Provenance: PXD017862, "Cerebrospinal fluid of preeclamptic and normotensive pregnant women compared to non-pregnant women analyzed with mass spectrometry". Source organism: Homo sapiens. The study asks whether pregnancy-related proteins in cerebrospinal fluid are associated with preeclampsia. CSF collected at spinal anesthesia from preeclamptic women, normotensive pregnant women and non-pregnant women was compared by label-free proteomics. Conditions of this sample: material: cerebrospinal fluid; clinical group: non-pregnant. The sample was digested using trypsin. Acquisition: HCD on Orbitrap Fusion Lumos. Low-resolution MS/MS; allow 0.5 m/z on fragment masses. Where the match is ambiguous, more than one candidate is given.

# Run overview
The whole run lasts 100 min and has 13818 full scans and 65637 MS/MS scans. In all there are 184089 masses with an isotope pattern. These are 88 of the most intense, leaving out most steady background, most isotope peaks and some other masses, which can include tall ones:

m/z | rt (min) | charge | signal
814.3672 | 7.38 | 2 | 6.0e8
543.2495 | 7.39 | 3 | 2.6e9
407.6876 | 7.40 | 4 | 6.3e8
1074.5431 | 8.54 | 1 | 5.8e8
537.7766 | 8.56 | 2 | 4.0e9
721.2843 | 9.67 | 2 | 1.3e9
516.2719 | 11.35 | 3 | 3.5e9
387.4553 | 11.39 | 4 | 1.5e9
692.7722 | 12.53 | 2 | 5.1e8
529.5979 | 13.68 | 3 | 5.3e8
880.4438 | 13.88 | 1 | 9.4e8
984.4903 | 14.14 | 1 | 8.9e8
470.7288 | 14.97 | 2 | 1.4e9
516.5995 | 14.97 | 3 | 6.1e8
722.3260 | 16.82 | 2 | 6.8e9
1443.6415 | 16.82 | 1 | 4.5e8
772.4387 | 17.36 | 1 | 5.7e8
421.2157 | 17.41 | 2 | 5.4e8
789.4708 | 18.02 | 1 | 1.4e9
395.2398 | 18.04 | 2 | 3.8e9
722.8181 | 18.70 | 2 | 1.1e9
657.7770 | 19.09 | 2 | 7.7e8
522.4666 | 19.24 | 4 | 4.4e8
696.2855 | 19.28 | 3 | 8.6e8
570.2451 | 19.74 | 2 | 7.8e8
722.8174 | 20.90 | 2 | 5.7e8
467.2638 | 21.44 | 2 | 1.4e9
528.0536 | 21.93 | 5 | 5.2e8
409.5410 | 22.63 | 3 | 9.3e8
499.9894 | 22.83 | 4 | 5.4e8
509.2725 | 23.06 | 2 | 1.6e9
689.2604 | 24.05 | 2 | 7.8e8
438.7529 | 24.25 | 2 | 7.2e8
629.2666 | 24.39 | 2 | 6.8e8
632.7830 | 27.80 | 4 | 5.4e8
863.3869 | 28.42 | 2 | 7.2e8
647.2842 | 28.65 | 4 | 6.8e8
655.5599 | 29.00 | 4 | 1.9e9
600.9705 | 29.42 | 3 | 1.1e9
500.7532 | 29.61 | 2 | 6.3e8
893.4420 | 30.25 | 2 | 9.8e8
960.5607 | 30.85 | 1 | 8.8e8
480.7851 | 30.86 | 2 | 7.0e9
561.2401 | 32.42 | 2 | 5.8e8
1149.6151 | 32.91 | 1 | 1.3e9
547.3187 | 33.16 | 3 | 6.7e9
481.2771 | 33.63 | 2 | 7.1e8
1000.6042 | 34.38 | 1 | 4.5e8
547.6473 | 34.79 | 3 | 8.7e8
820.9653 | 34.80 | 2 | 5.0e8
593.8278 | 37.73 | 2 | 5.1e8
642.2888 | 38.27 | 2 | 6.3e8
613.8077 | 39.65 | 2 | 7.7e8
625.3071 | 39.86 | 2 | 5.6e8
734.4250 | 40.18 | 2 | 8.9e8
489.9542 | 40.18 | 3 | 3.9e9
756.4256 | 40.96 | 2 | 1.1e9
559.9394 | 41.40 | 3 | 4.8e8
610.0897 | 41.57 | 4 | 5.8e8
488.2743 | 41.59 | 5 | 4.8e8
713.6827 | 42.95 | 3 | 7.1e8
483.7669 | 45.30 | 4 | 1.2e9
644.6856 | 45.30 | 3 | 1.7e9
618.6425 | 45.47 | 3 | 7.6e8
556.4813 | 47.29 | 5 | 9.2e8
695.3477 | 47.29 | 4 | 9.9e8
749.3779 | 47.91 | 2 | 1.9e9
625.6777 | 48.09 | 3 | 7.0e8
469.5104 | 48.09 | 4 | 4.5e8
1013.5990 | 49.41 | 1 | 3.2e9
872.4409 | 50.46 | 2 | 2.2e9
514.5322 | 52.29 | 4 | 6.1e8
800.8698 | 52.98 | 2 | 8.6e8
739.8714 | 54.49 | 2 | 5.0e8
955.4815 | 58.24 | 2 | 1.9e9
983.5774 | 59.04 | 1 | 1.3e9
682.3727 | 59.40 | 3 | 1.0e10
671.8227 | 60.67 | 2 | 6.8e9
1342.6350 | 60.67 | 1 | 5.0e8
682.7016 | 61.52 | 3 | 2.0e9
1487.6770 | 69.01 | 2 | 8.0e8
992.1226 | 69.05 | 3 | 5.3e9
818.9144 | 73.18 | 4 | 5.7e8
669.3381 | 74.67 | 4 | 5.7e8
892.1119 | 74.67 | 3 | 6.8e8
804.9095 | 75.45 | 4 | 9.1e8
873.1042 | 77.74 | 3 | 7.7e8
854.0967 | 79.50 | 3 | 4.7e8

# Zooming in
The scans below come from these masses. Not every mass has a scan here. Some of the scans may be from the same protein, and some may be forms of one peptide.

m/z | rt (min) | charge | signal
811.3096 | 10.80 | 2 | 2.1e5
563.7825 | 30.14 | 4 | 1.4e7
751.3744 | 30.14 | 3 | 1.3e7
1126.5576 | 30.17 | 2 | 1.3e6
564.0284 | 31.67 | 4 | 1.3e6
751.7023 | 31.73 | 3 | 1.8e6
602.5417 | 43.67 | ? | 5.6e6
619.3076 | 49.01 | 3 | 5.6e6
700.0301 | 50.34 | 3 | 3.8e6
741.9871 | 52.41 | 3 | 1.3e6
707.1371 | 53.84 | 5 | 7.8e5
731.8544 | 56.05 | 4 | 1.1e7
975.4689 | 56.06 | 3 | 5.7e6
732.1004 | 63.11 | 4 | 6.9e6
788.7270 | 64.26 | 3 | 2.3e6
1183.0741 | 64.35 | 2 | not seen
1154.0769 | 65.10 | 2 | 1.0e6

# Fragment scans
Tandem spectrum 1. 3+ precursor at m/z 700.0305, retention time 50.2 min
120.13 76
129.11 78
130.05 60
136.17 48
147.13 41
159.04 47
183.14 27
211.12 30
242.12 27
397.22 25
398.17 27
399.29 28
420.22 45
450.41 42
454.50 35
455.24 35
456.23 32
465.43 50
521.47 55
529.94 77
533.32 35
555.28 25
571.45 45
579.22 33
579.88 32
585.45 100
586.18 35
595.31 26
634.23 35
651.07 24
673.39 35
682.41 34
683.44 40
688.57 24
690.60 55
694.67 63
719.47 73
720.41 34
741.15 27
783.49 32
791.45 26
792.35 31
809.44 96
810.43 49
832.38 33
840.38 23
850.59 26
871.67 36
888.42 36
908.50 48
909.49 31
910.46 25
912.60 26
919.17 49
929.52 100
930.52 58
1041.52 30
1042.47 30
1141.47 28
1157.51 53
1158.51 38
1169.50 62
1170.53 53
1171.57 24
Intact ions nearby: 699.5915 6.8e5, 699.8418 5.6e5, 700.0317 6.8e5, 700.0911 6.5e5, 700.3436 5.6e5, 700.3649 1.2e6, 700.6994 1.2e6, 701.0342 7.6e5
Peaks accounted for: imm F 120.13, y_1-H2O 129.11, y_1 147.13, imm W 159.04, b_3 399.29, y_4 420.22, y_8++ 465.43, b_8++ 521.47, y_5 533.32, b_4 555.28, b_9++ 585.45, y_11++ 586.18, b_10++ 634.23, y_16+++ 651.07, b_11++ 690.60, y_6 719.47, y_6 13C 720.41, b_12++ 783.49, y_7 832.38, b_13++ 840.38, y_14++ 850.59, y_15++ 919.17, y_8 929.52, y_8 13C 930.52, b_8 1041.52, b_9 1169.50, b_9 13C 1170.53
Best candidate: FNHRWWGGQPLWITATK
Assignment confidence: 0.99
From: Autotaxin (ENPP2, Q13822)

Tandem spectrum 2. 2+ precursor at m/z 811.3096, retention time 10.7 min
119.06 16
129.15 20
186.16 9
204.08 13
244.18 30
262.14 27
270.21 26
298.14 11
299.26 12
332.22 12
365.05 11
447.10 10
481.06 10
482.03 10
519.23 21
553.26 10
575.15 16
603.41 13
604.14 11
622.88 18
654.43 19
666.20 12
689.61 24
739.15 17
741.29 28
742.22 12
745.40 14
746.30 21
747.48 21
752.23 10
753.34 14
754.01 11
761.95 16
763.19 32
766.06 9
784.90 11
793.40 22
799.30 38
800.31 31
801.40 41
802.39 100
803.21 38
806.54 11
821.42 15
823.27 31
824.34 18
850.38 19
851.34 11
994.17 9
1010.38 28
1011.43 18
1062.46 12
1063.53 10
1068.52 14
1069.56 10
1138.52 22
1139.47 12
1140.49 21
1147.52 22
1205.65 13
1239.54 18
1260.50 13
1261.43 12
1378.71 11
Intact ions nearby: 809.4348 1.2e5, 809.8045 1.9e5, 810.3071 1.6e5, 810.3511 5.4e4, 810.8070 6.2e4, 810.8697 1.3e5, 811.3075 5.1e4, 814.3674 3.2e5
Peaks accounted for: b_2 244.18, b_3-NH3 298.14, a_4 447.10, y_4 519.23, y_10++ 654.43, y_6-H2O 745.40, y_6-NH3 746.30, y_6 763.19, parent-H2O++ 802.39, y_7 850.38, y_7 13C 851.34, y_8 1010.38, y_8 13C 1011.43, y_9 1147.52, y_11 1378.71
Best candidate: ENAC(+57.02)HC(+57.02)SEDC(+57.02)LAR
Assignment confidence: 0.99
From: Autotaxin (ENPP2, Q13822)

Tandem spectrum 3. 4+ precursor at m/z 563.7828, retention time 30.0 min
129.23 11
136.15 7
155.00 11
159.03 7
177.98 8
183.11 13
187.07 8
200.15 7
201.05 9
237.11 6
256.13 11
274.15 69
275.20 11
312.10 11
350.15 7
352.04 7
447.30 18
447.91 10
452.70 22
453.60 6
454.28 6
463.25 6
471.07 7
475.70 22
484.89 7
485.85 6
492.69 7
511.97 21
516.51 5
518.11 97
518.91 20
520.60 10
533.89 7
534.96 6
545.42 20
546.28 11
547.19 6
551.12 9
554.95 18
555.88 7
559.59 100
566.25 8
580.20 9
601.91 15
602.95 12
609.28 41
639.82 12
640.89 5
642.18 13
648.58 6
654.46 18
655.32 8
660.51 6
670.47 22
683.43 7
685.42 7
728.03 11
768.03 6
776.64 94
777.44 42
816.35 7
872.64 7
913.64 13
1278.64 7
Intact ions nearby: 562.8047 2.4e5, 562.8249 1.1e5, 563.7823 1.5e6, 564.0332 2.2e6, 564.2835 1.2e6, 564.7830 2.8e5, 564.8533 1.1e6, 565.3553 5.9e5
Peaks accounted for: b_2-NH3 183.11, b_2 200.15, y_2-H2O 256.13, y_2 274.15, b_3-NH3 312.10, y_11+++ 447.30, y_13+++ 518.11, y_14+++ 551.12, parent-H2O++++ 559.59, y_15+++ 580.20, y_10++ 601.91, y_16+++ 609.28, y_5 642.18, y_11++ 670.47, y_12++ 728.03, y_13++ 776.64
Best candidate: QAEVSSVPDHLTSC(+57.02)VRPDVR
Assignment confidence: 0.99
From: Autotaxin (ENPP2, Q13822)

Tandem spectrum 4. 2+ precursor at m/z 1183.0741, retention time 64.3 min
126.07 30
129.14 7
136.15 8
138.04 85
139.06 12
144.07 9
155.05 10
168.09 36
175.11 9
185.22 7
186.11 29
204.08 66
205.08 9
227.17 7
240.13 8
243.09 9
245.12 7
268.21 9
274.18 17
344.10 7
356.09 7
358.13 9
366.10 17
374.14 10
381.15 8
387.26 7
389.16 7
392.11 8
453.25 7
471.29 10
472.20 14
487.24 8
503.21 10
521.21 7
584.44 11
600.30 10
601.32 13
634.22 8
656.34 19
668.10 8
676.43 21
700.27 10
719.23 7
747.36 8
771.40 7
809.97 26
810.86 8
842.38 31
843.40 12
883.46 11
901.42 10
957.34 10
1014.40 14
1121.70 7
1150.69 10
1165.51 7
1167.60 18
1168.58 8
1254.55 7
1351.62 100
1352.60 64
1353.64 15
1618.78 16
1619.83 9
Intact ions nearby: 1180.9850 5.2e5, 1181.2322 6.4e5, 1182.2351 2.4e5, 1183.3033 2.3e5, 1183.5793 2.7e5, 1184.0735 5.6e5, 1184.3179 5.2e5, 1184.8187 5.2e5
Peaks accounted for: y_1 175.11, b_2 227.17, b_3 356.09, b_4-H2O 453.25, b_4 471.29, y_3 472.20, y_10++ 584.44, b_5 600.30, y_4 601.32, y_12++ 676.43, y_5 700.27, a_6 719.23, b_6 747.36, y_6 771.40, y_15++ 809.97, y_7 842.38, y_7 13C 843.40, b_8-H2O 883.46, b_8 901.42, y_8 957.34, b_9 1014.40, y_10 1167.60, y_10 13C 1168.58, y_11 1254.55, y_12 1351.62, y_12 13C 1352.60, y_15 1618.78, y_15 13C 1619.83
Best candidate: LLQ(+0.98)DEFPGIPSPLDAAVEC(+57.02)HR
Assignment confidence: 0.98
From: Hemopexin (HPX, P02790)

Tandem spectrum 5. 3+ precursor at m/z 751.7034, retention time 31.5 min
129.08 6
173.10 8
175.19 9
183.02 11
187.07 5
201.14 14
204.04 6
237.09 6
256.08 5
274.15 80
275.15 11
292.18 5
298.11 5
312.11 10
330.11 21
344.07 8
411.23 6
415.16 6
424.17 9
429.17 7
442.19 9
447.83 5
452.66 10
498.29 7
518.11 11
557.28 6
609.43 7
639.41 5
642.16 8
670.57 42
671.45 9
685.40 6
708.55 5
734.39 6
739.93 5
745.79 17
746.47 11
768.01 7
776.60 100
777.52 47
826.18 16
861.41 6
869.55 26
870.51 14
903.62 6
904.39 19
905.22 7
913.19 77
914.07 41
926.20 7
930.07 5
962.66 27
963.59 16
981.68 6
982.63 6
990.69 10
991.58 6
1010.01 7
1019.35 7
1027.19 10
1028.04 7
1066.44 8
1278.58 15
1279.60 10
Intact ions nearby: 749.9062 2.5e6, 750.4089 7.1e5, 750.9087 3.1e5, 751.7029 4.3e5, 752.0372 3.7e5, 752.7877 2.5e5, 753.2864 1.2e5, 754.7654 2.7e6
Against scan 3, this peptide measures about 0.99 Da heavier. The peaks in common include scan 3's y_2, y_11++, y_13++ and y_13+++.
Peaks accounted for: a_2 173.10, y_1 175.19, b_2-H2O 183.02, b_2 201.14, y_2-H2O 256.08, y_2 274.15, b_3-H2O 312.11, b_3 330.11, b_4-H2O 411.23, b_4 429.17, b_5-H2O 498.29, y_13+++ 518.11, y_11++ 670.57, parent-H2O+++ 745.79, y_13++ 776.60, y_14++ 826.18, y_15++ 869.55, y_16-NH3++ or y_16-H2O++ 904.39, y_16++ 913.19, y_17++ 962.66, b_18++ 990.69, y_18++ 1027.19
Best candidate: Q(+0.98)AEVSSVPDHLTSC(+57.02)VRPDVR
Assignment confidence: 0.98
From: Autotaxin (ENPP2, Q13822)

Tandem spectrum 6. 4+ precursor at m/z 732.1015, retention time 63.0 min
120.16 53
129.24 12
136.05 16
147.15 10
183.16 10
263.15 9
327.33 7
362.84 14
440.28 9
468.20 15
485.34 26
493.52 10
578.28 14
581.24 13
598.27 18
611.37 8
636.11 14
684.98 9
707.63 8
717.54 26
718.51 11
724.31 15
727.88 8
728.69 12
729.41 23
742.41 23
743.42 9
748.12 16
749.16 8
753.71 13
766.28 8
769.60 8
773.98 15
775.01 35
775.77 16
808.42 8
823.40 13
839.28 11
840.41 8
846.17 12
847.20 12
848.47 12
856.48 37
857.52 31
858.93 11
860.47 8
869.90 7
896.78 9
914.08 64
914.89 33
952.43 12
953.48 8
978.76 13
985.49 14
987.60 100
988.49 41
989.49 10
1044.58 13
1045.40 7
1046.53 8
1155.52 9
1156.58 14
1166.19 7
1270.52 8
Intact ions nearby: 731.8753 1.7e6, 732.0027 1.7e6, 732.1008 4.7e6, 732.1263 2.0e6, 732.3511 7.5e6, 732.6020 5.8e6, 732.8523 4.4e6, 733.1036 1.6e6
Peaks accounted for: imm F 120.16, imm Y 136.05, y_1 147.15, b_5-NH3 468.20, b_5 or y_4-H2O 485.34, y_8++ 493.52, y_10++ 578.28, b_6-NH3 581.24, b_6 598.27, y_11++ 636.11, y_12++ 717.54, b_8-H2O 724.31, parent-H2O++++ 727.88, b_8 742.41, b_8 13C 743.42, y_13++ 775.01, b_9 839.28, b_9 13C 840.41, y_7 848.47, y_14++ 856.48, y_15++ 914.08, b_10 952.43, b_10 13C 953.48, y_8 985.49, y_16++ 987.60, y_10 1155.52
Best candidate: N(+0.98)GVNVISGPIFDYDYDGLHDTEDKIK
Assignment confidence: 0.65
Not ruled out: NGVN(+0.98)VISGPIFDYDYDGLHDTEDKIK, probability 0.35
The fragments leave the site open.
From: Autotaxin (ENPP2, Q13822)

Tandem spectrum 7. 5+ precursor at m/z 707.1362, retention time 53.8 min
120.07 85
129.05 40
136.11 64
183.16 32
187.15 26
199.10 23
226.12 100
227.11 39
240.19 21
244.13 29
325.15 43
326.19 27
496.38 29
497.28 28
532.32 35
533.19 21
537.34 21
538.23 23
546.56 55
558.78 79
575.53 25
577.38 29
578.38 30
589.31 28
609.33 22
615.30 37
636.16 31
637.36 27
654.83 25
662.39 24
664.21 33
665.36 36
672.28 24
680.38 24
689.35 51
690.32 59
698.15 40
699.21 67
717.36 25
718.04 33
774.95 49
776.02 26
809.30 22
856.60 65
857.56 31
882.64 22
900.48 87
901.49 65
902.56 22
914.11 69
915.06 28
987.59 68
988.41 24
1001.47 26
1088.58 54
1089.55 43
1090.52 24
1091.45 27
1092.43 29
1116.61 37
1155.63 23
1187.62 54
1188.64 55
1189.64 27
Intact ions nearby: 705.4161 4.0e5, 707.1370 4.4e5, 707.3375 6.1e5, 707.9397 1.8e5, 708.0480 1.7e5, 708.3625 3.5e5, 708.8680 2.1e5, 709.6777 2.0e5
Peaks accounted for: imm F 120.07, y_1-H2O 129.05, imm Y 136.11, b_10++ 546.56, y_10++ 578.38, b_5-H2O 589.31, y_12++ 717.36, y_13++ 774.95, y_14++ 856.60, y_15++ 914.11, y_16++ 987.59, b_10 1091.45, y_18++ 1092.43, y_10 1155.63
Best candidate: YASERN(+0.98)GVNVISGPIFDYDYDGLHDTEDKIK
Assignment confidence: 0.60
Not ruled out: YASERNGVN(+0.98)VISGPIFDYDYDGLHDTEDKIK, probability 0.10; YASER(+0.98)NGVNVISGPIFDYDYDGLHDTEDKIK, probability 0.05; other, probability 0.25
The fragments leave the site open.
From: Autotaxin (ENPP2, Q13822), if the peptide is right

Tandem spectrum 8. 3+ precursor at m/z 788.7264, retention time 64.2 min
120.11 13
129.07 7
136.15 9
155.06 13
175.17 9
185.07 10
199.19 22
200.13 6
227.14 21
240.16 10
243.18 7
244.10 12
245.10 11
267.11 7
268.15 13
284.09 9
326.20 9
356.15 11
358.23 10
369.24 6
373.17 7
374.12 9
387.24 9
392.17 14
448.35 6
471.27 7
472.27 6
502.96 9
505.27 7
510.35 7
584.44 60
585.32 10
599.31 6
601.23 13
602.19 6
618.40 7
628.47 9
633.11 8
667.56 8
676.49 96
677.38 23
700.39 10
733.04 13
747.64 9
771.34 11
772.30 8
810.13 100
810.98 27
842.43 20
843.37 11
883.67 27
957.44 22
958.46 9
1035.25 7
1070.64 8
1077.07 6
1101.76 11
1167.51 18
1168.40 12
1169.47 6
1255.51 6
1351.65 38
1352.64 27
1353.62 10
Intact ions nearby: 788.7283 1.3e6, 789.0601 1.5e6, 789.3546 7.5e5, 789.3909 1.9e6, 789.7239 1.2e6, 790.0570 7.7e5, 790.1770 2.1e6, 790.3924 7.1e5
Compared with scan 4, this peptide measures about 0.98 Da lighter. Recurring here: that scan's y_6, y_7, y_8, y_10, y_10++, y_12, y_12++ and y_15++.
Peaks accounted for: imm F 120.11, y_1 175.17, a_2 199.19, b_2 227.14, y_10++ 584.44, b_5 599.31, y_4 601.23, y_4 13C 602.19, y_12++ 676.49, y_5 700.39, y_13++ 733.04, y_6 771.34, y_15++ 810.13, y_7 842.43, y_16++ 883.67, y_8 957.44, y_8 13C 958.46, y_9 1070.64, y_10 1167.51, y_10 13C 1168.40, y_12 1351.65, y_12 13C 1352.64
Best candidate: LLQDEFPGIPSPLDAAVEC(+57.02)HR
Assignment confidence: 0.99
From: Hemopexin (HPX, P02790)

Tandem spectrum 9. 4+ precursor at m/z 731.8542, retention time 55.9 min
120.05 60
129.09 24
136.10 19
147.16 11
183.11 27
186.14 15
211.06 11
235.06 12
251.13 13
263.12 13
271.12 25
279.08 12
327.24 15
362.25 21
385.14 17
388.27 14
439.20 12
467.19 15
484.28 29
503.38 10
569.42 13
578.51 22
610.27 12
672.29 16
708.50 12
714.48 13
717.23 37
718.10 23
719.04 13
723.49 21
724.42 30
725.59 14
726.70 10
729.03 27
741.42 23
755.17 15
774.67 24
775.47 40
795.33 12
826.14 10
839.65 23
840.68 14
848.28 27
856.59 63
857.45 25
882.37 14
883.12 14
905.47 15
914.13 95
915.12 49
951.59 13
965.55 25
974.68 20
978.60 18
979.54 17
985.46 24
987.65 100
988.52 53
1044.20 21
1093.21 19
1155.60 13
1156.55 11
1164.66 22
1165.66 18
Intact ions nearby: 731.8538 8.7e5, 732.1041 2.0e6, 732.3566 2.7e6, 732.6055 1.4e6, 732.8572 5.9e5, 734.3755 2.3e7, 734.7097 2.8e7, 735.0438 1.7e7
Peaks accounted for: imm F 120.05, y_1-H2O 129.09, imm Y 136.10, y_1 147.16, b_3 271.12, b_4 385.14, y_3 388.27, b_5-NH3 467.19, b_5 484.28, y_4 503.38, y_10++ 578.51, y_12++ 717.23, b_8-NH3 724.42, b_8-NH3 13C 725.59, b_8 741.42, y_7 848.28, y_14++ 856.59, y_15++ or b_17++ 914.13, b_10 951.59, y_16-H2O++ 978.60, y_8 985.46, y_16++ 987.65, y_17++ 1044.20, y_10 1155.60, y_10 13C 1156.55, y_20++ 1164.66
Best candidate: NGVNVISGPIFDYDYDGLHDTEDKIK
Assignment confidence: 0.99
From: Autotaxin (ENPP2, Q13822)

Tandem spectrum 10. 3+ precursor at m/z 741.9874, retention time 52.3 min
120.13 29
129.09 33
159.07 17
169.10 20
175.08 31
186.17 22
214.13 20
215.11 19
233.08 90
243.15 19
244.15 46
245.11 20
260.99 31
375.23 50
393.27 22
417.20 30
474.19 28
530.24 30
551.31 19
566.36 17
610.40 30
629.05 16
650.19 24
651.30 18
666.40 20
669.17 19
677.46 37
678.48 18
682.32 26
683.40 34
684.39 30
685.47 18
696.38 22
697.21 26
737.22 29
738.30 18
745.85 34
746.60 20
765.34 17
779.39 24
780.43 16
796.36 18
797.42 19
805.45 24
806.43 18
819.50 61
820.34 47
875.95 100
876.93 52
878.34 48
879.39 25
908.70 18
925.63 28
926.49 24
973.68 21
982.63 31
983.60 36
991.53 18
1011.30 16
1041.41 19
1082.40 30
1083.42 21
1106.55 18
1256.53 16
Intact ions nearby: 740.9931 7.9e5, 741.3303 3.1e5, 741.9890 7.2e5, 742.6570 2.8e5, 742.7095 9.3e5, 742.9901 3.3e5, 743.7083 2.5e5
Peaks accounted for: imm F 120.13, y_1 175.08, b_3 375.23, b_4 474.19, y_4 551.31, y_10++ 610.40, y_5 650.19, y_12++ 696.38, y_13++ 745.85, y_6 765.34, a_7 805.45, y_14++ 819.50, y_15++ 875.95, y_16++ 925.63, y_17++ 982.63, y_9 1082.40, y_9 13C 1083.42
Best candidate: C(+57.02)VN(+0.98)VIFVGDHGMEDVTC(+57.02)DR
Assignment confidence: 0.70
Not ruled out: other, probability 0.30
From: Autotaxin (ENPP2, Q13822), if the peptide is right

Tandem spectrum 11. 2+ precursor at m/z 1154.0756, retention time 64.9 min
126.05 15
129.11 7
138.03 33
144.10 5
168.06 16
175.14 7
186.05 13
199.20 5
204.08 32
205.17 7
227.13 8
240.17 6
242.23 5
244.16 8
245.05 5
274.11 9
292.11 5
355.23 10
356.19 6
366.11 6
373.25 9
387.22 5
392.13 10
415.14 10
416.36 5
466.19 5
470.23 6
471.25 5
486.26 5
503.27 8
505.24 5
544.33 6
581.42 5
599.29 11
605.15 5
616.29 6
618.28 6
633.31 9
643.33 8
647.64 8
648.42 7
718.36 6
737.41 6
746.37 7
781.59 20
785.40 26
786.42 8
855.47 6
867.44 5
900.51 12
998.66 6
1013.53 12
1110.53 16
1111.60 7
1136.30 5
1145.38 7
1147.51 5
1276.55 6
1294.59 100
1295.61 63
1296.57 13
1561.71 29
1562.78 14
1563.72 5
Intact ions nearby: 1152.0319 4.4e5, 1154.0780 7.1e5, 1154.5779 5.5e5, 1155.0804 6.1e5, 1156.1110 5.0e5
Against scan 8, this peptide measures about 57.02 Da lighter. Shared peaks include scan 8's b_2, b_5 and y_1. Moved by the same mass, divided by the ion's charge: that scan's y_4 to 544.33, y_5 to 643.33, y_7 to 785.40, y_12 to 1294.59, y_15++ to 781.59.
Peaks accounted for: y_1 175.14, a_2 199.20, b_2 227.13, b_3 355.23, y_3 415.14, b_4 470.23, y_4 544.33, b_5-H2O 581.42, b_5 599.29, y_5 643.33, a_6 718.36, b_6 746.37, y_15++ 781.59, y_7 785.40, y_7 13C 786.42, b_8 or y_8 900.51, b_9 or y_9 1013.53, y_10 or b_10 1110.53, y_12 1294.59, y_12 13C 1295.61, y_15 1561.71, y_15 13C 1562.78
Best candidate: LLQDEFPGIPSPLDAAVECHR
Assignment confidence: 0.99
From: Hemopexin (HPX, P02790)

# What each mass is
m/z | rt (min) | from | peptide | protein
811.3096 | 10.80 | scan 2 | ENAC(+57.02)HC(+57.02)SEDC(+57.02)LAR | ENPP2
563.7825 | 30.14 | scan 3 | QAEVSSVPDHLTSC(+57.02)VRPDVR | ENPP2
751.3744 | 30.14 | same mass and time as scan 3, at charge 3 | QAEVSSVPDHLTSC(+57.02)VRPDVR | ENPP2
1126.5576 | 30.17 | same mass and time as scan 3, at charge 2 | QAEVSSVPDHLTSC(+57.02)VRPDVR | ENPP2
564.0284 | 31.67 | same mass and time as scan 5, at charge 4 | Q(+0.98)AEVSSVPDHLTSC(+57.02)VRPDVR | ENPP2
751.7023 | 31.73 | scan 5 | Q(+0.98)AEVSSVPDHLTSC(+57.02)VRPDVR | ENPP2
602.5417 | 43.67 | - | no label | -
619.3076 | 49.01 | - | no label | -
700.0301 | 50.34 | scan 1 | FNHRWWGGQPLWITATK | ENPP2
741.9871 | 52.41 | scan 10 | C(+57.02)VN(+0.98)VIFVGDHGMEDVTC(+57.02)DR (uncertain) | ENPP2, if the peptide is right
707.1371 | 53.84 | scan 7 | YASERN(+0.98)GVNVISGPIFDYDYDGLHDTEDKIK (uncertain) | ENPP2, if the peptide is right
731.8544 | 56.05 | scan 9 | NGVNVISGPIFDYDYDGLHDTEDKIK | ENPP2
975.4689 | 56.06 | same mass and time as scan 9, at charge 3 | NGVNVISGPIFDYDYDGLHDTEDKIK | ENPP2
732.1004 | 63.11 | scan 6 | N(+0.98)GVNVISGPIFDYDYDGLHDTEDKIK (site uncertain) | ENPP2
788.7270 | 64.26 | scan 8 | LLQDEFPGIPSPLDAAVEC(+57.02)HR | HPX
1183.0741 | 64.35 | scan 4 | LLQ(+0.98)DEFPGIPSPLDAAVEC(+57.02)HR | HPX
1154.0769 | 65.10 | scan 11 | LLQDEFPGIPSPLDAAVECHR | HPX

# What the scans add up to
- Scans 1, 2, 3, 5, 6 and 9: 4 peptides of Autotaxin (ENPP2, Q13822). These scans cover residues 115-127, 250-266, 639-658 and 729-754 of its 863 residues. Scans 7 and 10 may belong here too.